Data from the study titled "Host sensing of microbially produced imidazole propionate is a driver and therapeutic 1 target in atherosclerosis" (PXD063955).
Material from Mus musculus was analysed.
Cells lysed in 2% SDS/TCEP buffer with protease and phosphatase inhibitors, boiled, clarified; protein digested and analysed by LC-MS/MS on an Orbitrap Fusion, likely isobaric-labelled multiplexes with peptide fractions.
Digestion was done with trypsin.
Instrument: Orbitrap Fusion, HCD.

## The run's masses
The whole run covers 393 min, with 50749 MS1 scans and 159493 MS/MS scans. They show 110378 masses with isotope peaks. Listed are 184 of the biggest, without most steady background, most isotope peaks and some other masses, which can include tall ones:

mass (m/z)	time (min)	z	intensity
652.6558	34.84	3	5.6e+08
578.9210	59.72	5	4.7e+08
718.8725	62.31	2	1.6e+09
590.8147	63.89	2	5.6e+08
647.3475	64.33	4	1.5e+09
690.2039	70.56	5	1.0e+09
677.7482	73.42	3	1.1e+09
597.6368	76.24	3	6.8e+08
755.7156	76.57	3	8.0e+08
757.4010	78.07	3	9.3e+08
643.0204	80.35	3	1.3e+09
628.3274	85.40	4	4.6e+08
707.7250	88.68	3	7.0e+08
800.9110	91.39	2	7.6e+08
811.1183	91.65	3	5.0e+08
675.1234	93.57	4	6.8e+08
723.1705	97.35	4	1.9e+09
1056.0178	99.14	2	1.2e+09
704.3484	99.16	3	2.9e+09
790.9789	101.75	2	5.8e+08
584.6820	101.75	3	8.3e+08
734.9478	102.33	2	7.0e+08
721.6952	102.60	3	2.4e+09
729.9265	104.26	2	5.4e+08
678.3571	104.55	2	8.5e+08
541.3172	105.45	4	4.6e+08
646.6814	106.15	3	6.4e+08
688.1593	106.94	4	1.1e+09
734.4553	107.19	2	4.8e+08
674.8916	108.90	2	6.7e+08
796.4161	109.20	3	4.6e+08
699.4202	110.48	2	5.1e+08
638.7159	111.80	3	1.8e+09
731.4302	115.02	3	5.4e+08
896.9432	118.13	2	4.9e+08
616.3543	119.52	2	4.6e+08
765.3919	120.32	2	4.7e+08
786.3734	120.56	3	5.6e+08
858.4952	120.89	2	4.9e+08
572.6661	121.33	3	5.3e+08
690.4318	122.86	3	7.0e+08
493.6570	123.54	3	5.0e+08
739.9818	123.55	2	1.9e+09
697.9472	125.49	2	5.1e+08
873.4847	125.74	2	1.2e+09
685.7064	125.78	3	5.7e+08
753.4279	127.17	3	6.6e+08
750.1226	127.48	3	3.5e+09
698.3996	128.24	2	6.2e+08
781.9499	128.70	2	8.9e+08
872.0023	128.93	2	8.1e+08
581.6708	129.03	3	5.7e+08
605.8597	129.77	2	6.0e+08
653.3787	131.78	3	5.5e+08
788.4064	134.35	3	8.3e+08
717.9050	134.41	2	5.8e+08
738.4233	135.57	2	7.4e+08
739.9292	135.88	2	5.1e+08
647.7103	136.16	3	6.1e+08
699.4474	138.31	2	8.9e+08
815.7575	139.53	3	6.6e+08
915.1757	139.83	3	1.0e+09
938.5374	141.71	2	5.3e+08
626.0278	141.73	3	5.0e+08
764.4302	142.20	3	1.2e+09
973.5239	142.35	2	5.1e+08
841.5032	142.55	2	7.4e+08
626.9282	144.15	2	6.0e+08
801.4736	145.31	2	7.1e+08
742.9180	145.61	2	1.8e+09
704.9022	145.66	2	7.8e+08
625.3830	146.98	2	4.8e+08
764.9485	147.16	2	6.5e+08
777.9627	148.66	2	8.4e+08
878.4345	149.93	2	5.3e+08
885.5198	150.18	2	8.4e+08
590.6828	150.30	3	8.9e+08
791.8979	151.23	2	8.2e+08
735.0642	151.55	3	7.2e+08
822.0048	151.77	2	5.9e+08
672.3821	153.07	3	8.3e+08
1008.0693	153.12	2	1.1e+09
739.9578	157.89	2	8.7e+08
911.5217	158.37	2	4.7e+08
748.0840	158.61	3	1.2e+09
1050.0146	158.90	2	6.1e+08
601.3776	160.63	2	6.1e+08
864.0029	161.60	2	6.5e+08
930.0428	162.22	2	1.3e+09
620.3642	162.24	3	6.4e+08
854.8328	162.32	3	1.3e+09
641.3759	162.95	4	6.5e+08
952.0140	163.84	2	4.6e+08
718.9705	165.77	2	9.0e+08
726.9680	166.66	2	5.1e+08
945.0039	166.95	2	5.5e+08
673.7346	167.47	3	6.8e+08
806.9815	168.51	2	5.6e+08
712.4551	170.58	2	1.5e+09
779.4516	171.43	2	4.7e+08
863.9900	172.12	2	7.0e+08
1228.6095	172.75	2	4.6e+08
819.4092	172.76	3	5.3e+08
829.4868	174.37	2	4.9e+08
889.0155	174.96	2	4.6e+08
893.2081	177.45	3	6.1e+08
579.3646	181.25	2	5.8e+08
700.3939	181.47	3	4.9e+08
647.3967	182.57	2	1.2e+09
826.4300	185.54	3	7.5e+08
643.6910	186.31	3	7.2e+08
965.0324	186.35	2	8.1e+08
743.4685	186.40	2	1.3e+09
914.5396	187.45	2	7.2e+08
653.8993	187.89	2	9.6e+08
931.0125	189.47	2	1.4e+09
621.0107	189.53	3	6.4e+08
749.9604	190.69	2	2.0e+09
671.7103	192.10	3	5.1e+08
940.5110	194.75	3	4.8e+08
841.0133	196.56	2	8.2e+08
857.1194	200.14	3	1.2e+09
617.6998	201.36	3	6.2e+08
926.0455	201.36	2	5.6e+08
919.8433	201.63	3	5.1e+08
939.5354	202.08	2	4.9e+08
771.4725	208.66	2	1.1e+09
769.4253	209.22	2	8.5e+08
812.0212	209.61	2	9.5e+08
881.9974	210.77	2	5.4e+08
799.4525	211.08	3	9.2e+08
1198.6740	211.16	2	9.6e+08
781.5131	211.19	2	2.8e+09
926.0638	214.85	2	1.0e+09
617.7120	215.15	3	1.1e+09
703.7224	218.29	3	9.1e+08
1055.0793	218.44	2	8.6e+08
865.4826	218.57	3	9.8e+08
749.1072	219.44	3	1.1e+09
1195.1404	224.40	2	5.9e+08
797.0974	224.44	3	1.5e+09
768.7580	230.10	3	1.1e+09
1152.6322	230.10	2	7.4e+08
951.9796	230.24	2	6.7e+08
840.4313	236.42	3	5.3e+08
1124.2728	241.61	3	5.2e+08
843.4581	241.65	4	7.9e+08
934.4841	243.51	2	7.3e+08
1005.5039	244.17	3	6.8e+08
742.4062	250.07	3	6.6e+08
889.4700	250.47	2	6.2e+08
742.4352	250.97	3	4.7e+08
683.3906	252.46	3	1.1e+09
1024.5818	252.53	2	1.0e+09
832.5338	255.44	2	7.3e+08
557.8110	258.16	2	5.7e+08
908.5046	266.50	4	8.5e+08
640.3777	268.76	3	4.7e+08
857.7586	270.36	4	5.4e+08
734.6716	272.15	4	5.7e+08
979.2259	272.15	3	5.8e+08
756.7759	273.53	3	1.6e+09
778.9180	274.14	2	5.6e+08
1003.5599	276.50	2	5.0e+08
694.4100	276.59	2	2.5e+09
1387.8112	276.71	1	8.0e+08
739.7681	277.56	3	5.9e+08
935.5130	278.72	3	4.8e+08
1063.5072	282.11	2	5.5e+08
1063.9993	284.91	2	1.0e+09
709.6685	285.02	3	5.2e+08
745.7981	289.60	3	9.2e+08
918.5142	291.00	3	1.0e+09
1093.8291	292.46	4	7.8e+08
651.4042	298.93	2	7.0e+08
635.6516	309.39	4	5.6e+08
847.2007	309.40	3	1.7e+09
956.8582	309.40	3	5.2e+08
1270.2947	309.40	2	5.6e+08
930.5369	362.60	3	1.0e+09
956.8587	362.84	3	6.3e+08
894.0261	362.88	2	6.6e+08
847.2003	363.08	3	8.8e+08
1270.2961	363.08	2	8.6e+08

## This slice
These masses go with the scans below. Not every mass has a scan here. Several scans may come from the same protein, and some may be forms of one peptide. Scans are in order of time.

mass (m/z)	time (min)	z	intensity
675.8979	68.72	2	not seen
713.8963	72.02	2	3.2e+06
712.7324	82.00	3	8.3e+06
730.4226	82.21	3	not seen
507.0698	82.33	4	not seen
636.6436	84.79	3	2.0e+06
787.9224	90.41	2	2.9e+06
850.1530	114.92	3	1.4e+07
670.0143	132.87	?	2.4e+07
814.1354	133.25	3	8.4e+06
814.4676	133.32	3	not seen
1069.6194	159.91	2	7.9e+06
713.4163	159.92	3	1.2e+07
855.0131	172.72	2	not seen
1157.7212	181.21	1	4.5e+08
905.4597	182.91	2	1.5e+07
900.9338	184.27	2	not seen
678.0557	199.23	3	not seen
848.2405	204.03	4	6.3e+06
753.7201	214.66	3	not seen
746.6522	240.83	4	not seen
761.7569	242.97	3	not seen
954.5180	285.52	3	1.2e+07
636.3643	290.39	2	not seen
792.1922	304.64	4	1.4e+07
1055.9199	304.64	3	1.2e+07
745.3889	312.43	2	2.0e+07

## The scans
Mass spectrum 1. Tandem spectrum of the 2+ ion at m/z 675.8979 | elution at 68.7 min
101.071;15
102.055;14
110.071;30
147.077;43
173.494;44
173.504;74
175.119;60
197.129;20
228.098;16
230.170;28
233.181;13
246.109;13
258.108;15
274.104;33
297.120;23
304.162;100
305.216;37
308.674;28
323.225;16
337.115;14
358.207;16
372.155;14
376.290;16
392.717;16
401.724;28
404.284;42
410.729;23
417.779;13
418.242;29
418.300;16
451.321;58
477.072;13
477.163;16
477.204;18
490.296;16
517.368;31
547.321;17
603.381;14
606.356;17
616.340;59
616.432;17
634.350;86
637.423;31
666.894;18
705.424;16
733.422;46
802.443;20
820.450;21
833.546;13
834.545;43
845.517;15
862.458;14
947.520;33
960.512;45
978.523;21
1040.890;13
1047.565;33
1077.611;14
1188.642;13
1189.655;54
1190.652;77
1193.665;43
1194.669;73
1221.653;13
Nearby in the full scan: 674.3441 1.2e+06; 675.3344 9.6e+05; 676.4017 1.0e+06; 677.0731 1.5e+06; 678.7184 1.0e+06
Candidate: (+304.21)-VIVTSESGVR [0.90]
Protein: Tubulin--tyrosine ligase-like protein 12 (Ttll12, Q3UDE2)
Annotation:
  175.12 y1
  404.28 b1
  305.22 whole tag
  947.52 y9
  517.37 b2
  418.24 y4
  666.89 precursor-H2O²⁺
  616.43 b3
  376.29 a1
  102.06 imm. E
  1077.61 b8
Probably co-isolated: (+304.21)-GQGSVSASITEGQQNEQ [z=3] - y1 147.08, b2 490.30, b3 547.32, b4 634.35, b5 733.42, b6 820.45, b8 978.52

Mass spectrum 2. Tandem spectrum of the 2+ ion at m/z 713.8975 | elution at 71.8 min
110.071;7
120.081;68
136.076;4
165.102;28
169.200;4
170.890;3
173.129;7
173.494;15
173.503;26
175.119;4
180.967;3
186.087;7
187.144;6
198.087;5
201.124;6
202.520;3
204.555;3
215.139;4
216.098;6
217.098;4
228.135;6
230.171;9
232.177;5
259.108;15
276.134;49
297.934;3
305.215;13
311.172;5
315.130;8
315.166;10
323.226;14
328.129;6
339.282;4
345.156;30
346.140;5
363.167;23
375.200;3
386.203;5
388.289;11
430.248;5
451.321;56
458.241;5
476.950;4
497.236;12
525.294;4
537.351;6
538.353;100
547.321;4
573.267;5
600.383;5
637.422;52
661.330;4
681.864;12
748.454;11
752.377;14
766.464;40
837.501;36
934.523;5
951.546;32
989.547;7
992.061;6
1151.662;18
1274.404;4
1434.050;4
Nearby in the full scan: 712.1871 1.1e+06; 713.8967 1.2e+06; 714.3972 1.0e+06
Candidate: FQSLNAEVSK(+304.21) [0.99]
Protein: Leukocyte elastase inhibitor A (Serpinb1a, Q9D154)
Annotation:
  538.35 y2
  120.08 imm. F
  451.32 y1
  637.42 y3
  276.13 b2
  766.46 y4
  837.50 y5
  951.55 y6
  345.16 b3-H2O
  363.17 b3
  1151.66 y8
  259.11 b2-NH3
  305.22 whole tag
  748.45 y4-H2O
  315.17 SLN internal
  315.13 NAE internal
  186.09 NA internal
  173.13 SL-CO internal
  216.10 QS internal
  201.12 SL internal
  228.14 LN internal
  934.52 y6-NH3
  386.20 SLNA internal
  458.24 b4-H2O
  198.09 QS-H2O internal
  573.27 b5-NH3
  346.14 b3-NH3
  661.33 b6

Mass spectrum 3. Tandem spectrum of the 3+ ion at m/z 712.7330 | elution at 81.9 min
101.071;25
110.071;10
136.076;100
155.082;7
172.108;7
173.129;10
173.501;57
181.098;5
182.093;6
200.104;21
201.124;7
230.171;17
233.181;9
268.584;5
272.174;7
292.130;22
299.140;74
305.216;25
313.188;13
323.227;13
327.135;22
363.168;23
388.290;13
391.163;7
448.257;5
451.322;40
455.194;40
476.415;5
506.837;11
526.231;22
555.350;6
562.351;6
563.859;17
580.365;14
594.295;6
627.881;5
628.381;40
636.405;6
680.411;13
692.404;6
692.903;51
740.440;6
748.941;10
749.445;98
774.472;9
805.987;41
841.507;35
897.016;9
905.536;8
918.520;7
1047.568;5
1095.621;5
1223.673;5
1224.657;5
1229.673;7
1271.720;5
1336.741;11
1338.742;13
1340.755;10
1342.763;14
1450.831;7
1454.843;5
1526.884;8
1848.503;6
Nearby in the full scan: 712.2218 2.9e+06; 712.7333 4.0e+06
Candidate: YYQAILEENK(+304.21)EK(+304.21) [0.99]
Protein: Tubulin--tyrosine ligase-like protein 12 (Ttll12, Q3UDE2)
Annotation:
  136.08 imm. Y
  749.45 y7²⁺
  299.14 a2
  692.90 y6²⁺
  805.99 y8²⁺
  455.19 b3
  628.38 y5²⁺
  451.32 y1
  841.51 y9²⁺
  101.07 imm. Q
  305.22 whole tag
  363.17 YQA internal
  526.23 b4
  327.14 b2
  292.13 YQ internal
  200.10 QA internal
  563.86 y4²⁺
  580.37 y2
  313.19 QAI internal
  506.84 y3²⁺
  897.02 y10-NH3²⁺
  905.54 y10²⁺
  172.11 QA-CO internal
  740.44 y7-H2O²⁺
  562.35 y2-H2O
  555.35 y4-NH3²⁺

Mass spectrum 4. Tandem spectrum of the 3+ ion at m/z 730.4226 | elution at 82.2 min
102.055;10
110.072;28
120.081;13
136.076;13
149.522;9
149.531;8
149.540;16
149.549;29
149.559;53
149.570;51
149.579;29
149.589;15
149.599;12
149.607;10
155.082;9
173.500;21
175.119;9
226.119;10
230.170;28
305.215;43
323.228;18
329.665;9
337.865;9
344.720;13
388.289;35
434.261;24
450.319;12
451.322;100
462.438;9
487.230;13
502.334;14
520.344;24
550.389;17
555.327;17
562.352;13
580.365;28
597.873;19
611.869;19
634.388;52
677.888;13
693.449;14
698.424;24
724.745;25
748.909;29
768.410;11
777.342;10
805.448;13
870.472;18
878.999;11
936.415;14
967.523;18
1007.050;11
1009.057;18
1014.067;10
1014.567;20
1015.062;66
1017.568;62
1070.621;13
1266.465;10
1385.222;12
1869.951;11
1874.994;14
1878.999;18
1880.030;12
Candidate: (+304.21)-EK(+304.21)ENLC(+57.02)NLEK(+304.21) [0.90]
Protein: Pleckstrin homology-like domain family B member 2 (Phldb2, Q8K1N2)
Annotation:
  451.32 y1
  305.22 whole tag
  748.91 b7²⁺
  580.37 y2
  724.75 precursor-NH3³⁺
  434.26 b1
  611.87 b5²⁺
  967.52 y5
  555.33 b4²⁺
  693.45 y3
  805.45 b8²⁺
  562.35 y2-H2O
  102.06 imm. E

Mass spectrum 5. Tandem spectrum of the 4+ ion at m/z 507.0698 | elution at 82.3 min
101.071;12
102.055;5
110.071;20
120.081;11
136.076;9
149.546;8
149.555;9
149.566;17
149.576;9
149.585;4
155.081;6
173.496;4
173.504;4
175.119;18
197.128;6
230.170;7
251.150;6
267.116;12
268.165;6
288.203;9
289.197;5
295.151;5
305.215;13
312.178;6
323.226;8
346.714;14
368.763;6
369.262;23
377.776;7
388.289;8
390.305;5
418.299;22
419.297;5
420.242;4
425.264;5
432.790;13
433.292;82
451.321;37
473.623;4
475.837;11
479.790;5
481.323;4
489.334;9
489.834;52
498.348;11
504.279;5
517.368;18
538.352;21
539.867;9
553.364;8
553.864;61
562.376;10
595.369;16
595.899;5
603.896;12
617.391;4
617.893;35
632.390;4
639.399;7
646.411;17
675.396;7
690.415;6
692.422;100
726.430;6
Candidate: (+304.21)-K(+304.21)QLQQVPGLLHR [0.99]
Protein: Tubulin--tyrosine ligase-like protein 12 (Ttll12, Q3UDE2)
Annotation:
  692.42 y6
  433.29 b2²⁺
  553.86 b4²⁺
  489.83 b3²⁺
  617.89 b5²⁺
  369.26 b1²⁺
  538.35 y4
  110.07 imm. H
  175.12 y1
  595.37 y5
  346.71 y6²⁺
  305.22 whole tag
  101.07 imm. Q
  675.40 y6-NH3
  155.08 PG internal
  312.18 y2
  268.17 PGL internal
  251.15 LH internal
  197.13 VP internal
  425.26 y3
  295.15 y2-NH3
  481.32 b3-NH3²⁺

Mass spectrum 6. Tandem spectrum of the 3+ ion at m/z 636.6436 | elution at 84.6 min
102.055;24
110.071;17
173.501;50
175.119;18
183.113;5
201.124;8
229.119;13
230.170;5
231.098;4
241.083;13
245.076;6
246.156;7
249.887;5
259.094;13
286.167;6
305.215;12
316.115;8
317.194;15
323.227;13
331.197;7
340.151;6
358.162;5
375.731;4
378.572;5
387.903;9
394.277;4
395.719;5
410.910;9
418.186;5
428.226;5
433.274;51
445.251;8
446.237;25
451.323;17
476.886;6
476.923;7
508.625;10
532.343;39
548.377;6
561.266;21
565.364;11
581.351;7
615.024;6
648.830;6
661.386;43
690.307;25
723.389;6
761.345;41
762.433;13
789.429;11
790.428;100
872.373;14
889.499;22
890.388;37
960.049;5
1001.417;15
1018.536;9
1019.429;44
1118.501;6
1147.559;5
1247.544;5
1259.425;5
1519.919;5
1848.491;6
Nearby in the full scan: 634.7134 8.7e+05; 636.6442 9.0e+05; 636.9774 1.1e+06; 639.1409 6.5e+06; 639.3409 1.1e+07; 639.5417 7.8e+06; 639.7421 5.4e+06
Candidate: (+304.21)-QVEEVEEAEDEAAR [0.99]
Protein: Tubulin--tyrosine ligase-like protein 12 (Ttll12, Q3UDE2)
Annotation:
  790.43 b4
  433.27 b1
  1019.43 y9
  661.39 b3
  761.35 y7
  532.34 b2
  890.39 y8
  690.31 y6
  446.24 y4
  102.06 imm. E
  889.50 b5
  561.27 y5
  175.12 y1
  317.19 y3
  1001.42 y9-H2O
  872.37 y8-H2O
  229.12 VE internal
  762.43 a4
  241.08 EE-H2O internal
  259.09 EE internal
  305.22 whole tag
  1018.54 b6
  201.12 VE-CO internal
  316.12 AED internal
  246.16 y2
  340.15 VEE-H2O internal
  245.08 ED internal
  1118.50 y10
  1247.54 y11
  358.16 VEE internal
  428.23 y4-H2O
  231.10 EE-CO internal

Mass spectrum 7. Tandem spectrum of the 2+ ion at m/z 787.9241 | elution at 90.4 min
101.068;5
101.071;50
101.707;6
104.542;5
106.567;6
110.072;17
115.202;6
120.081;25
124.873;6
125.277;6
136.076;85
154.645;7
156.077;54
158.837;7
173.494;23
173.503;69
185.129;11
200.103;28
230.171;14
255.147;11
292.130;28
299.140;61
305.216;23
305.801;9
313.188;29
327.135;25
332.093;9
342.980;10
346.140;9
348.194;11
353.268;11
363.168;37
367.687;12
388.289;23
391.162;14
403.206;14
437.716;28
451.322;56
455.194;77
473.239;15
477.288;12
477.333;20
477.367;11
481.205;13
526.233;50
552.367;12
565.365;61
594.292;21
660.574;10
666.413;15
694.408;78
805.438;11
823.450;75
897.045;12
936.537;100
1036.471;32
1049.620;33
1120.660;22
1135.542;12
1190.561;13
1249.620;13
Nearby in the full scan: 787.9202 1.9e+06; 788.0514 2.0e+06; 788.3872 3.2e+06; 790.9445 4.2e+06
Compared with scan 3, the neutral mass is about 561.34 Da lighter. Shared peaks include that scan's b2, b3, b4 and y1.
Candidate: YYQAILEENK(+304.21) [0.99]
Protein: Tubulin--tyrosine ligase-like protein 12 (Ttll12, Q3UDE2)
Annotation:
  936.54 y5
  136.08 imm. Y
  694.41 y3
  455.19 b3
  823.45 y4
  565.37 y2
  299.14 a2
  451.32 y1
  526.23 b4
  101.07 imm. Q
  363.17 YQA internal
  1049.62 y6
  313.19 QAI internal
  200.10 QA internal
  292.13 YQ internal
  327.14 b2
  305.22 whole tag
  1120.66 y7
  805.44 y4-H2O
  185.13 AI internal

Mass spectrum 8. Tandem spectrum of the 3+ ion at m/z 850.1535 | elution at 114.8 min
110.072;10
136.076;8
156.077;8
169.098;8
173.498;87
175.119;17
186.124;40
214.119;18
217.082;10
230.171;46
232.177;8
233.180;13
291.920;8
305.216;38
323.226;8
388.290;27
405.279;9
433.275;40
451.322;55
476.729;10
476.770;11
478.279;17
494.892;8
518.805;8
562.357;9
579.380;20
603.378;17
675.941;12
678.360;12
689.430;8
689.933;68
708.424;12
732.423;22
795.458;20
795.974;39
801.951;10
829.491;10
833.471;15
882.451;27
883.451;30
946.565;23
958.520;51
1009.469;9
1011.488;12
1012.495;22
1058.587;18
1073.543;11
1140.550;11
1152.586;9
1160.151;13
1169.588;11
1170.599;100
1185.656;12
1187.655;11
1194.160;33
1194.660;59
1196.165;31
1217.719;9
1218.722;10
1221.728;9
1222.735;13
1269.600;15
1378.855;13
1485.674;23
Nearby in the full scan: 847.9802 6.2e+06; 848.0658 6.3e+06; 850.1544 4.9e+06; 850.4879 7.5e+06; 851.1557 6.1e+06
Candidate: (+304.21)-QGLETLK(+304.21)PDYSEQK(+304.21) [0.99]
Protein: FMR1-interacting protein NUFIP2 (Nufip2, Q5F2E7)
Annotation:
  1170.60 y7
  689.93 b7²⁺
  451.32 y1
  958.52 y5
  433.28 b1
  795.97 b9²⁺
  305.22 whole tag
  946.57 b6
  732.42 b4
  579.38 y2
  795.46 y4
  1058.59 y13²⁺
  603.38 b3
  833.47 b5
  1378.86 b7
  708.42 y3
  1073.54 y6
  801.95 y8²⁺
  217.08 SE internal
  1152.59 y7-H2O
  562.36 y2-NH3
  405.28 a1
  136.08 imm. Y

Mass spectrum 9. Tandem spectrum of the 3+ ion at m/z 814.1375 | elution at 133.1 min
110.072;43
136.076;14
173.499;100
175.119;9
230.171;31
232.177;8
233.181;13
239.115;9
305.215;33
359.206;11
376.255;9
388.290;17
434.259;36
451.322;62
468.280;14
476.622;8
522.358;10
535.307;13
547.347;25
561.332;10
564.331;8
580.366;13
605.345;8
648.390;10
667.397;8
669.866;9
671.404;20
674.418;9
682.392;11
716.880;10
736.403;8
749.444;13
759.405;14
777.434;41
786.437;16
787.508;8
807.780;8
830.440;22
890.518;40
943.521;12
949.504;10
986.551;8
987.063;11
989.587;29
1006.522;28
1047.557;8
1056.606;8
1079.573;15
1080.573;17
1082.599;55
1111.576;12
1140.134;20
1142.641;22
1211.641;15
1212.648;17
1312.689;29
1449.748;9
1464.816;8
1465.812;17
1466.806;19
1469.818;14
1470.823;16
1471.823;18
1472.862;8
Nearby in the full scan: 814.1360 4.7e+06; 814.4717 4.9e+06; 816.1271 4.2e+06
Compared with scan 3, this peptide measures about 304.21 Da heavier. Shared peaks include scan 3's y1, y2 and y7²⁺. Shifted by that mass: scan 3's b3 to 759.41, b4 to 830.44.
Candidate: (+304.21)-YYQAILEENK(+304.21)EK(+304.21) [0.99]
Protein: Tubulin--tyrosine ligase-like protein 12 (Ttll12, Q3UDE2)
Annotation:
  451.32 y1
  305.22 whole tag
  830.44 b4
  759.41 b3
  468.28 b1
  136.08 imm. Y
  749.44 y7²⁺
  580.37 y2
  943.52 b5
  987.06 y11²⁺
  1056.61 b6
  986.55 b11-H2O²⁺
Probably co-isolated: (+304.21)-ETIELVHTEPTNVAQLPSR [z=3] - y1 175.12, y3 359.21, b2 535.31, b3 648.39, b4 777.43, b5 890.52, b6 989.59, y10 1082.60, y11 1211.64, y12 1312.69, y13 1449.75

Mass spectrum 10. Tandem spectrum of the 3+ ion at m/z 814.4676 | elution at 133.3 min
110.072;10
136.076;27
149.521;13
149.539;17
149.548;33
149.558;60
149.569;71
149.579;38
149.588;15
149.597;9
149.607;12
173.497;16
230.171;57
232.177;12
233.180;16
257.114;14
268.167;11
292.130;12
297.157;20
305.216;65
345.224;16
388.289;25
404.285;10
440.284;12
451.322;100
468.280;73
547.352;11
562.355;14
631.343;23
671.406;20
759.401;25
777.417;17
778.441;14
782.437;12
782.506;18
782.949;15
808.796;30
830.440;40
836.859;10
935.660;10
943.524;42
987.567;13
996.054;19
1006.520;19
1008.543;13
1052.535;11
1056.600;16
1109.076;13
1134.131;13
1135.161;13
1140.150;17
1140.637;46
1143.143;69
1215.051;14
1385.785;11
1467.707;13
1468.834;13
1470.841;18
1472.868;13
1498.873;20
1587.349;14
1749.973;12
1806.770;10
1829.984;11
Against scan 9, the neutral mass is about 0.99 Da heavier. Shared peaks include scan 9's b1, b3, b4, b5, b6 and y1. Shifted by that mass, divided by the ion's charge: that scan's y11²⁺ to 987.57.
Candidate: (+304.21)-YYQAILEEN(+0.98)K(+304.21)EK(+304.21) [0.70] / (+304.21)-YYQAILEENK(+304.21)EK(+304.21) isolated at M+1 [0.15]
The extra dalton could be deamidation or an isotope peak.
Protein: Tubulin--tyrosine ligase-like protein 12 (Ttll12, Q3UDE2)
Annotation for the first candidate:
  451.32 y1
  468.28 b1
  305.22 whole tag
  943.52 b5
  830.44 b4
  808.80 precursor-NH3³⁺
  136.08 imm. Y
  759.40 b3
  631.34 b2
  1498.87 y7
  1056.60 b6
  562.36 y2-H2O
  987.57 y11²⁺
  440.28 a1
  1385.79 y6

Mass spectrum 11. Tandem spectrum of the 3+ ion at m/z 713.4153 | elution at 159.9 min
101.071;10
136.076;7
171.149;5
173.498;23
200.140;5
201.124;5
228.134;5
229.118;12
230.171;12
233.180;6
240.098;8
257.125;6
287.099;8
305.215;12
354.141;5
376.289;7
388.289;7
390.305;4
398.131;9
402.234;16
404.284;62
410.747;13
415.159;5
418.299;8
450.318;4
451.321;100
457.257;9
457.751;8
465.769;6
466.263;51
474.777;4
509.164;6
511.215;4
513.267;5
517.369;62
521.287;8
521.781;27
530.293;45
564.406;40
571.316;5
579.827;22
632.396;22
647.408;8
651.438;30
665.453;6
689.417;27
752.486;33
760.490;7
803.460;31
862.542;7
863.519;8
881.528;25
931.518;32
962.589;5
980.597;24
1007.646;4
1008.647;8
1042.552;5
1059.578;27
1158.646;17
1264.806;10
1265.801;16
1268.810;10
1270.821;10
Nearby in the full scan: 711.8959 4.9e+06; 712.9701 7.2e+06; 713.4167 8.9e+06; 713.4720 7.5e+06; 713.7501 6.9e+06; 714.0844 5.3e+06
Candidate: (+304.21)-VLN(+0.98)GNQQVVETSLK(+304.21) [0.99]
Protein: FMR1-interacting protein NUFIP2 (Nufip2, Q5F2E7)
Annotation:
  451.32 y1
  404.28 b1
  517.37 b2
  564.41 y2
  752.49 y4
  931.52 b6
  803.46 b5
  651.44 y3
  1059.58 b7
  689.42 b4
  881.53 y5
  980.60 y6
  632.40 b3
  1158.65 b8
  229.12 LN(+0.98) internal
  305.22 whole tag
  101.07 imm. Q
  287.10 N(+0.98)GN internal
  863.52 y5-H2O
  376.29 a1
  257.13 QQ internal
  415.16 N(+0.98)GNQ internal
  200.14 QV-CO internal
  228.13 QV internal
  962.59 y6-H2O
  1042.55 b7-NH3
  201.12 SL internal

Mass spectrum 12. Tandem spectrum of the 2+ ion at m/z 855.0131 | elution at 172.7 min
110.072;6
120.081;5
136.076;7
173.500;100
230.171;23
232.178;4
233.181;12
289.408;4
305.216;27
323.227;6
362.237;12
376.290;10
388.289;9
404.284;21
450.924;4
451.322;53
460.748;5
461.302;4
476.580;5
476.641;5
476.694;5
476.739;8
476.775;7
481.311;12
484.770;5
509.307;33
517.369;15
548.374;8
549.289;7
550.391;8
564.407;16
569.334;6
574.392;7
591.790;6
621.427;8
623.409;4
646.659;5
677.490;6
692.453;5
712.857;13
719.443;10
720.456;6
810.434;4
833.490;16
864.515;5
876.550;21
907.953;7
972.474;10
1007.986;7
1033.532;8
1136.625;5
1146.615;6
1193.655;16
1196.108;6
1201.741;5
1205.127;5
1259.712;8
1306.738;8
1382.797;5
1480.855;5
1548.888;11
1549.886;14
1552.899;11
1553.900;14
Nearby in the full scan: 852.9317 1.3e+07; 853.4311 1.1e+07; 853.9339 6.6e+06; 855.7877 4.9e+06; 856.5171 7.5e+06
Candidate: (+304.21)-GFPINPNTLK(+304.21) [0.99]
Protein: Pleckstrin homology-like domain family B member 2 (Phldb2, Q8K1N2)
Annotation:
  451.32 y1
  509.31 b2
  305.22 whole tag
  876.55 y5
  564.41 y2
  833.49 b5
  362.24 b1
  481.31 a2
  719.44 b4
  120.08 imm. F

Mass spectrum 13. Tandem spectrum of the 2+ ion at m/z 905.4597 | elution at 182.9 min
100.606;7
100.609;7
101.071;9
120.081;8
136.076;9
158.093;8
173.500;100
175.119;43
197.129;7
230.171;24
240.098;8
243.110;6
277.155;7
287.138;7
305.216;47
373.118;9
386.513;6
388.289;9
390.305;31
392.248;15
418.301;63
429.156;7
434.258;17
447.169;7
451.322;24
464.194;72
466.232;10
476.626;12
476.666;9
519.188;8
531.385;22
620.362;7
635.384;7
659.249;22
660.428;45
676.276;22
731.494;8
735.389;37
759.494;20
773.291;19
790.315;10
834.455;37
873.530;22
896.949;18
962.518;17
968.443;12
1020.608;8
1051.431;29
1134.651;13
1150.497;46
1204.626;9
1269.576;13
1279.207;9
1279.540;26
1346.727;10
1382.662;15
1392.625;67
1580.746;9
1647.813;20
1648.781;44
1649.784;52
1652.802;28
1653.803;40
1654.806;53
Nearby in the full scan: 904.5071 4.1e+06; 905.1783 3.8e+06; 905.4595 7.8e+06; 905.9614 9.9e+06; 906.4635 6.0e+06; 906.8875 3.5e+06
Candidate: (+304.21)-ILEVNFNPDC(+57.02)ER [0.99]
Protein: Tubulin--tyrosine ligase-like protein 12 (Ttll12, Q3UDE2)
Annotation:
  464.19 y3
  1392.63 y11
  418.30 b1
  305.22 whole tag
  1150.50 y9
  660.43 b3
  175.12 y1
  390.31 a1
  1051.43 y8
  1279.54 y10
  676.28 y5
  531.39 b2
  659.25 y5-NH3
  873.53 b5
  759.49 b4
  773.29 y6-NH3
  896.95 precursor-NH3²⁺
  1134.65 b7
  1346.73 b9
  790.32 y6
  373.12 PDC(+57.02) internal
  1020.61 b6
  120.08 imm. F
  158.09 y1-NH3
  287.14 y2-NH3
  447.17 y3-NH3

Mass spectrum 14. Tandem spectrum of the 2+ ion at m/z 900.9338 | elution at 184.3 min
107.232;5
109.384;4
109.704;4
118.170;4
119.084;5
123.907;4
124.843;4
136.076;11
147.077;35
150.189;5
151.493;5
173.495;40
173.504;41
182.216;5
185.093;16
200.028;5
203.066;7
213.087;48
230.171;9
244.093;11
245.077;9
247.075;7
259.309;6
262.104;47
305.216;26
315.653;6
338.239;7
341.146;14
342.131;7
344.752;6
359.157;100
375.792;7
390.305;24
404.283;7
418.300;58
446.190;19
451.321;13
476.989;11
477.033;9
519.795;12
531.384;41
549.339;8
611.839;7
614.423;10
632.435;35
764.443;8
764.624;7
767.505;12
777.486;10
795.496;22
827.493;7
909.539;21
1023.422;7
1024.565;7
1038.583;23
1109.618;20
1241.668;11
Candidate: (+304.21)-IITYNEAMDSPDQ [0.99]
Protein: FMR1-interacting protein NUFIP2 (Nufip2, Q5F2E7)
Annotation:
  359.16 y3
  418.30 b1
  213.09 PD internal
  262.10 y2
  531.38 b2
  632.44 b3
  147.08 y1
  305.22 whole tag
  390.31 a1
  1038.58 b6
  795.50 b4
  909.54 b5
  1109.62 b7
  446.19 y4
  185.09 SP internal
  341.15 y3-H2O
  767.51 a4
  136.08 imm. Y
  244.09 y2-H2O
  614.42 b3-H2O
  777.49 b4-H2O
  245.08 y2-NH3
  342.13 y3-NH3
  203.07 DS internal
  247.08 MD internal

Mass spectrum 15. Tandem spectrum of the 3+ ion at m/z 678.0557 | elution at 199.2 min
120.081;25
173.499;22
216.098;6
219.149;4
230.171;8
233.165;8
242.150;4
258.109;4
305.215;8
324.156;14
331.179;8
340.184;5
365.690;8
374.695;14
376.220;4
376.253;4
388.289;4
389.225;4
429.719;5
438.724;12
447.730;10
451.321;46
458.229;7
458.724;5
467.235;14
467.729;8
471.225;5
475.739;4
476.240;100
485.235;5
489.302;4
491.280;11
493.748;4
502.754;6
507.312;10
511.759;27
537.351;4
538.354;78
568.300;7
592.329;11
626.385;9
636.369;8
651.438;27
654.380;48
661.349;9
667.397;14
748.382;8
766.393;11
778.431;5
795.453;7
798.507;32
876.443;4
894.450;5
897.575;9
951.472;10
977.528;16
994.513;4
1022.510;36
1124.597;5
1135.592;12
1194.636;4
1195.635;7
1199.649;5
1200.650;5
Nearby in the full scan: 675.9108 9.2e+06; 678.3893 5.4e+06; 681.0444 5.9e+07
Candidate: (+304.21)-ADTSSQGALVFLSK(+304.21) [0.99]
Protein: FMR1-interacting protein NUFIP2 (Nufip2, Q5F2E7)
Annotation:
  538.35 y2
  451.32 y1
  1022.51 b8
  798.51 y4
  651.44 y3
  120.08 imm. F
  1135.59 b9
  592.33 b3
  766.39 b5
  491.28 b2
  951.47 b7
  661.35 b4-H2O
  897.58 y5
  748.38 b5-H2O
  305.22 whole tag
  216.10 SQ internal
  894.45 b6
  994.51 a8
  242.15 GAL internal
  376.25 b1
  876.44 b6-H2O

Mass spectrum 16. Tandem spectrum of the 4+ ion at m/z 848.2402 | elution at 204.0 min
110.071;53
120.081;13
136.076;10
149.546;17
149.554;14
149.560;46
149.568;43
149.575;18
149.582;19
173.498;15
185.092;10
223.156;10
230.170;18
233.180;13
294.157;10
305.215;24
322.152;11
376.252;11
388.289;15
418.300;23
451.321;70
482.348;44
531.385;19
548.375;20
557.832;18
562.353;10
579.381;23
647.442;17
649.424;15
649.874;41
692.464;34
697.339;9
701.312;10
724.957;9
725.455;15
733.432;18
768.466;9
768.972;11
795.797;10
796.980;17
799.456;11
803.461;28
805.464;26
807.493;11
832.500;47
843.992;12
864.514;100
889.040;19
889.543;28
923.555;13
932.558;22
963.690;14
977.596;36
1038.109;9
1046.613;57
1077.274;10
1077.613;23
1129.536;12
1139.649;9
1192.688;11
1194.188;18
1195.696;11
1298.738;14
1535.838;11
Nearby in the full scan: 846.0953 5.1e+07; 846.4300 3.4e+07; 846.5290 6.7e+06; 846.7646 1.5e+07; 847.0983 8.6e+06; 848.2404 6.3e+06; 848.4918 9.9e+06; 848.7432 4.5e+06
Candidate: (+304.21)-ILK(+304.21)PGTTESGALSLDPSHIGDLQK(+304.21) [0.99]
Protein: FMR1-interacting protein NUFIP2 (Nufip2, Q5F2E7)
Annotation:
  864.51 y5
  451.32 y1
  1046.61 b15²⁺
  110.07 imm. H
  832.50 b11²⁺
  482.35 b3²⁺
  649.87 y9²⁺
  977.60 y6
  692.46 y3
  889.54 b12²⁺ iso1
  305.22 whole tag
  418.30 b1
  579.38 y2
  932.56 b13²⁺
  531.39 b2
  889.04 b12²⁺
  557.83 y7²⁺
  796.98 b10²⁺
  725.46 b8²⁺ iso1
  963.69 b3
  1298.74 y9
  923.56 b13-H2O²⁺
  843.99 precursor-NH3⁴⁺
  768.97 b9²⁺ iso1
  322.15 PSH internal
  807.49 y4
  185.09 PS internal
  562.35 y2-NH3
  1038.11 b15-NH3²⁺
  768.47 b9²⁺
  724.96 b8²⁺

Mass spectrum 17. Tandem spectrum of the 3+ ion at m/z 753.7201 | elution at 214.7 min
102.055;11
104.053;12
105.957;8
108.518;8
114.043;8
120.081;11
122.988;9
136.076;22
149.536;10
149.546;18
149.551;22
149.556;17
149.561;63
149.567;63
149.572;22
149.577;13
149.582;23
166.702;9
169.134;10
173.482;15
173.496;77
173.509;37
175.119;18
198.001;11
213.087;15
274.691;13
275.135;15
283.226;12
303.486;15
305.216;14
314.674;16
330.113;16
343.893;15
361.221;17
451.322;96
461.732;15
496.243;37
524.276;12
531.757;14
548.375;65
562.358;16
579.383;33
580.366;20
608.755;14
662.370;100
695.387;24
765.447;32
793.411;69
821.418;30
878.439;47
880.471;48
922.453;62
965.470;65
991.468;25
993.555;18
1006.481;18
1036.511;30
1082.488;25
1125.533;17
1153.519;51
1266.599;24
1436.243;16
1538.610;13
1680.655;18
Candidate: (+304.21)-ELDMEC(+57.02)ALLDGEQK(+304.21) [0.99]
Protein: Pleckstrin homology-like domain family B member 2 (Phldb2, Q8K1N2)
Annotation:
  662.37 b3
  451.32 y1
  793.41 b4
  922.45 b5
  1153.52 b7
  880.47 y5
  579.38 y2
  765.45 y4
  1082.49 b6
  1266.60 b8
  993.56 y6
  1125.53 a7
  562.36 y2-NH3
  305.22 whole tag
  104.05 imm. M
  102.06 imm. E

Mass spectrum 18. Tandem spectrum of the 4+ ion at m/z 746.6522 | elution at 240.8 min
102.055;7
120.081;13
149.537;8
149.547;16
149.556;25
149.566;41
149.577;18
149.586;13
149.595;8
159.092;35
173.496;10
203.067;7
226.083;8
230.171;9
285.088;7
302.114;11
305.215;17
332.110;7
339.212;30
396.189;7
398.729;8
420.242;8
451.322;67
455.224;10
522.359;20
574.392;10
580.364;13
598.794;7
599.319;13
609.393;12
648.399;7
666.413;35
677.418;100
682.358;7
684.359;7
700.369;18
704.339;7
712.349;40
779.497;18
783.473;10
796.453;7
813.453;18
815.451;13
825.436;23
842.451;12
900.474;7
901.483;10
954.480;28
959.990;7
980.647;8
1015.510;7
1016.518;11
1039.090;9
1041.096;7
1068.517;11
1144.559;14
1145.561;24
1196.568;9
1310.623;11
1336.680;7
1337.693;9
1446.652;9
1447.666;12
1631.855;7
Candidate: (+304.21)-DYEIENQNPLASPTNTLLGSAK(+304.21) [0.99]
Protein: FMR1-interacting protein NUFIP2 (Nufip2, Q5F2E7)
Annotation:
  451.32 y1
  712.35 b3
  666.41 y4
  954.48 b5
  825.44 b4
  522.36 y2
  779.50 y5
  305.22 whole tag
  609.39 y3
  1310.62 b8
  1068.52 b6
  1196.57 b7
  420.24 b1
  102.06 imm. E
  648.40 y4-H2O
  684.36 a3
Probably co-isolated: (+304.21)-YMTISDEWDIPEK(+304.21) [z=3] - y2 580.36, b2 599.32, y3 677.42, b3 700.37, b4 813.45, b6 1015.51, b7 1144.56

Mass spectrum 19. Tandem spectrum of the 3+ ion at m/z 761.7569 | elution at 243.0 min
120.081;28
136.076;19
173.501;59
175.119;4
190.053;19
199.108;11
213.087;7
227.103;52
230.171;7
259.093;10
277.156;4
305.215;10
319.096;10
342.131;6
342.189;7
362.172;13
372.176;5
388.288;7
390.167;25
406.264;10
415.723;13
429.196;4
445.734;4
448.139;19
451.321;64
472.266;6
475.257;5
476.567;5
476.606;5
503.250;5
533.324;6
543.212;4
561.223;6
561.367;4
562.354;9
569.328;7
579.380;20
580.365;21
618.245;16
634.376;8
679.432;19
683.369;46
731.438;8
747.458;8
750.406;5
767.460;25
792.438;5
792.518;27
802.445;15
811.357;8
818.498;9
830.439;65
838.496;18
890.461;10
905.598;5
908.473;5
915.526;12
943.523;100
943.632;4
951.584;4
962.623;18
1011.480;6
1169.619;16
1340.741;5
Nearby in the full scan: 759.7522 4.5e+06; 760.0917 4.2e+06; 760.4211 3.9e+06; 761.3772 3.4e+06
Candidate: (+304.21)-TYNFLPEYLASTQK(+304.21) [0.99]
Protein: Leukocyte elastase inhibitor A (Serpinb1a, Q9D154)
Annotation:
  943.52 b5
  830.44 b4
  451.32 y1
  227.10 PE internal
  683.37 b3
  120.08 imm. F
  390.17 PEY internal
  767.46 y4
  579.38 y2
  136.08 imm. Y
  838.50 y5
  1169.62 b7
  802.45 a4
  915.53 a5
  199.11 PE-CO internal
  305.22 whole tag
  406.26 b1
  562.35 y2-NH3
  569.33 b2
  1340.74 y9
  503.25 LPEY internal
  792.44 y11-NH3²⁺
  951.58 y6
  277.16 YL internal
  561.37 y2-H2O

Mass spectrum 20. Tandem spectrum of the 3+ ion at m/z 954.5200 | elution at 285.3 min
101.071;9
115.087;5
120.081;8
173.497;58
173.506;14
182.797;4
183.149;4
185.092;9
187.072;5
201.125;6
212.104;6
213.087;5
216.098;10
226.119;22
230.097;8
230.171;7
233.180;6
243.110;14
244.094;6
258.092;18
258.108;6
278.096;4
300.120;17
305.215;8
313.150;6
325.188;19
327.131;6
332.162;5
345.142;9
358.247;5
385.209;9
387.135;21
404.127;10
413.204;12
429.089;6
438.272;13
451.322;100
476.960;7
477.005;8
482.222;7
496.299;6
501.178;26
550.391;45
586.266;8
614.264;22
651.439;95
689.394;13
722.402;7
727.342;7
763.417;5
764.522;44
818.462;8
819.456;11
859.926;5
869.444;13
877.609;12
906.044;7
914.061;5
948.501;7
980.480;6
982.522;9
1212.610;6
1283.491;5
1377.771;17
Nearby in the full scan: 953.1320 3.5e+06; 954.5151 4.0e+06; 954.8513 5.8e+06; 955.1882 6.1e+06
Candidate: LSQESPQVLLNQFPC(+57.02)ENLLTVK(+304.21) [0.90]
Protein: Tubulin--tyrosine ligase-like protein 12 (Ttll12, Q3UDE2)
Annotation:
  451.32 y1
  651.44 y3
  550.39 y2
  764.52 y4
  501.18 PC(+57.02)EN internal
  226.12 PQ internal
  614.26 PC(+57.02)ENL internal
  387.14 PC(+57.02)E internal
  325.19 PQV internal
  258.09 PC(+57.02) internal
  1377.77 y9
  243.11 NQ internal
  689.39 y9²⁺
  869.44 b8
  438.27 PQVL internal
  877.61 y5
  404.13 C(+57.02)EN internal
  216.10 SQ internal
  101.07 imm. Q
  345.14 SQE internal
  185.09 SP internal
  982.52 b9
  230.10 PC(+57.02)-CO internal
  305.22 whole tag
  120.08 imm. F
  244.09 EN internal
  327.13 SQE-H2O internal
  313.15 SPQ internal
  258.11 QE internal
  201.13 b2

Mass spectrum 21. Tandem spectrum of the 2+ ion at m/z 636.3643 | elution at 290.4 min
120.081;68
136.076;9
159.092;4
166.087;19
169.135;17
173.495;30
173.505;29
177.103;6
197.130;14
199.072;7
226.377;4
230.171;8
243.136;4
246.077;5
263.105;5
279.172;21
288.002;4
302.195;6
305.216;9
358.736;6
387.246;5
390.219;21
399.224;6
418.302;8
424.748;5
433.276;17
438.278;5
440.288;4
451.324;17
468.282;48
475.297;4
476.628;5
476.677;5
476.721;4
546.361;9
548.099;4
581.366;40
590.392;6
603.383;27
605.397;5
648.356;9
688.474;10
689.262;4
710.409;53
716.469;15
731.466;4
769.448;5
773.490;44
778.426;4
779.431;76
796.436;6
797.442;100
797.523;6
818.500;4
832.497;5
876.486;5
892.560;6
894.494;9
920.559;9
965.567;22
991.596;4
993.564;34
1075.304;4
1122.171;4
Candidate: (+304.21)-YIESPVLF [0.99]
Protein: Tubulin--tyrosine ligase-like protein 12 (Ttll12, Q3UDE2)
Annotation:
  797.44 b4
  779.43 b4-H2O
  120.08 imm. F
  710.41 b3
  468.28 b1
  581.37 b2
  993.56 b6
  965.57 a6
  279.17 y2
  166.09 y1
  169.14 PV-CO internal
  197.13 PV internal
  136.08 imm. Y
  894.49 b5
  305.22 whole tag
  876.49 b5-H2O
  769.45 a4
  440.29 a1
  475.30 y4
  243.14 IE internal

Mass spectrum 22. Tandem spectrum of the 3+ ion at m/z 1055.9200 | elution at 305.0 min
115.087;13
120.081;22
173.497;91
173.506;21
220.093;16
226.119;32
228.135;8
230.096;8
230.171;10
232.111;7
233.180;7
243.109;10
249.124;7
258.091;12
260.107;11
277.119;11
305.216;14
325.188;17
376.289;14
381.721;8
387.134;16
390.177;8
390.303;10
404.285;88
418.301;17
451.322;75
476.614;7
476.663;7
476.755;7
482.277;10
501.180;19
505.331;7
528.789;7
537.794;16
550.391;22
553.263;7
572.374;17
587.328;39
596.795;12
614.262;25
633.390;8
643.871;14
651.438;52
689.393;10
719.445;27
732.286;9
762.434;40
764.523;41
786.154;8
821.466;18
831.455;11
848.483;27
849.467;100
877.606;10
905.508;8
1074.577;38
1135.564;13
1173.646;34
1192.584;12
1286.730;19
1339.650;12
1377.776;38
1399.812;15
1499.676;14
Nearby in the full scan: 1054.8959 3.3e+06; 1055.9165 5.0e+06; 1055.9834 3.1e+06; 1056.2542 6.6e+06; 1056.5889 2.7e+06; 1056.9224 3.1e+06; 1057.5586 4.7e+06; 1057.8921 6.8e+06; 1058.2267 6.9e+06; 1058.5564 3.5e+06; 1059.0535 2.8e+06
Relative to scan 20, this peptide measures about 304.20 Da heavier. Recurring here: that scan's y1, y2, y3, y4, y5, y9 and y9²⁺. Moved by the same mass: scan 20's b2 to 505.33, b8 to 1173.65, b9 to 1286.73.
Candidate: (+304.21)-LSQESPQVLLNQFPC(+57.02)ENLLTVK(+304.21) [0.99]
Protein: Tubulin--tyrosine ligase-like protein 12 (Ttll12, Q3UDE2)
Annotation:
  849.47 b5
  451.32 y1
  651.44 y3
  764.52 y4
  762.43 b4
  1377.78 y9
  1074.58 b7
  1173.65 b8
  226.12 PQ internal
  614.26 PC(+57.02)ENL internal
  120.08 imm. F
  550.39 y2
  1286.73 b9
  501.18 PC(+57.02)EN internal
  821.47 a5
  325.19 PQV internal
  418.30 b1
  387.13 PC(+57.02)E internal
  1399.81 b10
  305.22 whole tag
  258.09 PC(+57.02) internal
  831.46 b5-H2O
  689.39 y9²⁺
  877.61 y5
  390.30 a1
  243.11 NQ internal
  633.39 b3
  230.10 PC(+57.02)-CO internal
  228.14 QV internal
  390.18 NQF internal
  505.33 b2

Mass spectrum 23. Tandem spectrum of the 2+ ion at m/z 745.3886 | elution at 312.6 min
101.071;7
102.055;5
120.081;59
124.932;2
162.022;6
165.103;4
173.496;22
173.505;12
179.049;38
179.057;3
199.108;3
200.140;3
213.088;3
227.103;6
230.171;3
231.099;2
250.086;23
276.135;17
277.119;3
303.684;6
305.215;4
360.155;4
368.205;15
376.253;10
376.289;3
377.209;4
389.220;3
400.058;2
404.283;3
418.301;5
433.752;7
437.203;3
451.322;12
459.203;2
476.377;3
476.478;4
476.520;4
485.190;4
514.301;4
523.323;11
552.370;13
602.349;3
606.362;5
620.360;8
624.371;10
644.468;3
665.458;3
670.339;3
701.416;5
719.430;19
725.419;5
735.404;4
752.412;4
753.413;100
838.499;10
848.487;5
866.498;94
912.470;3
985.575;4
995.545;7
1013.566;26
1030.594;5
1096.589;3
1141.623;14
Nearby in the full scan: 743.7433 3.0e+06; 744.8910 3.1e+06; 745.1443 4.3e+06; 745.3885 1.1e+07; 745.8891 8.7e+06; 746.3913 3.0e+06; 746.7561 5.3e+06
Candidate: (+304.21)-AFTELFQVAC(+57.02) [0.99]
Protein: Tubulin--tyrosine ligase-like protein 12 (Ttll12, Q3UDE2)
Annotation:
  753.41 b4
  866.50 b5
  120.08 imm. F
  179.05 y1
  1013.57 b6
  250.09 y2
  276.14 FQ internal
  1141.62 b7
  523.32 b2
  624.37 b3
  376.25 b1
  838.50 a5
  101.07 imm. Q
  606.36 b3-H2O
  102.06 imm. E
  848.49 b5-H2O
  725.42 a4
  735.40 b4-H2O
  985.58 a6
  305.22 whole tag
  213.09 TE-H2O internal
  389.22 LFQ internal
  231.10 TE internal
  459.20 y4-H2O

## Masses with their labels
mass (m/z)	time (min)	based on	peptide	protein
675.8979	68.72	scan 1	(+304.21)-VIVTSESGVR	Ttll12
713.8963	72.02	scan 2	FQSLNAEVSK(+304.21)	Serpinb1a
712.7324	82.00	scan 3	YYQAILEENK(+304.21)EK(+304.21)	Ttll12
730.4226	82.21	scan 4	(+304.21)-EK(+304.21)ENLC(+57.02)NLEK(+304.21)	Phldb2
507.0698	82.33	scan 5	(+304.21)-K(+304.21)QLQQVPGLLHR	Ttll12
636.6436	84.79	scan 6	(+304.21)-QVEEVEEAEDEAAR	Ttll12
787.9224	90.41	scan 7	YYQAILEENK(+304.21)	Ttll12
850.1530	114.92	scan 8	(+304.21)-QGLETLK(+304.21)PDYSEQK(+304.21)	Nufip2
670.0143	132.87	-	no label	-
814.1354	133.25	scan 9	(+304.21)-YYQAILEENK(+304.21)EK(+304.21)	Ttll12
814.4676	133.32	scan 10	(+304.21)-YYQAILEEN(+0.98)K(+304.21)EK(+304.21) (uncertain)	Ttll12
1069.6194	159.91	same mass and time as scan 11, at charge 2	(+304.21)-VLN(+0.98)GNQQVVETSLK(+304.21)	Nufip2
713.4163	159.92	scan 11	(+304.21)-VLN(+0.98)GNQQVVETSLK(+304.21)	Nufip2
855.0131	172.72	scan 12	(+304.21)-GFPINPNTLK(+304.21)	Phldb2
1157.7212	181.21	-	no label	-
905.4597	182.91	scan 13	(+304.21)-ILEVNFNPDC(+57.02)ER	Ttll12
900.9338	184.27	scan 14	(+304.21)-IITYNEAMDSPDQ	Nufip2
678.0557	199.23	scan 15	(+304.21)-ADTSSQGALVFLSK(+304.21)	Nufip2
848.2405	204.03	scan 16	(+304.21)-ILK(+304.21)PGTTESGALSLDPSHIGDLQK(+304.21)	Nufip2
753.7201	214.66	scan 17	(+304.21)-ELDMEC(+57.02)ALLDGEQK(+304.21)	Phldb2
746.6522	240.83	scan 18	(+304.21)-DYEIENQNPLASPTNTLLGSAK(+304.21)	Nufip2
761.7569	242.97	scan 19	(+304.21)-TYNFLPEYLASTQK(+304.21)	Serpinb1a
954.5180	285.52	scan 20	LSQESPQVLLNQFPC(+57.02)ENLLTVK(+304.21)	Ttll12
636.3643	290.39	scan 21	(+304.21)-YIESPVLF	Ttll12
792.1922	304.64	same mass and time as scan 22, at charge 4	(+304.21)-LSQESPQVLLNQFPC(+57.02)ENLLTVK(+304.21)	Ttll12
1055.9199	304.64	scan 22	(+304.21)-LSQESPQVLLNQFPC(+57.02)ENLLTVK(+304.21)	Ttll12
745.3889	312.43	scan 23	(+304.21)-AFTELFQVAC(+57.02)	Ttll12

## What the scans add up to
- Scans 1, 3, 5, 6, 7, 9, 10, 13, 20, 21, 22 and 23: 9 peptides of Tubulin--tyrosine ligase-like protein 12 (Ttll12, Q3UDE2). These scans cover residues 66-79, 96-105, 128-139, 273-284, 342-363, 447-454, 549-558 and 598-609 of its 639 residues.
- Scans 2 and 19: 2 peptides of Leukocyte elastase inhibitor A (Serpinb1a, Q9D154). These scans cover residues 70-79 and 97-110 of its 379 residues.
- Scans 4, 12 and 17: 3 peptides of Pleckstrin homology-like domain family B member 2 (Phldb2, Q8K1N2). These scans cover residues 617-630, 796-805 and 815-824 of its 1249 residues.
- Scans 8, 11, 14, 15, 16 and 18: 6 peptides of FMR1-interacting protein NUFIP2 (Nufip2, Q5F2E7). These scans cover residues 124-137, 256-269, 577-636 and 680-692 of its 692 residues.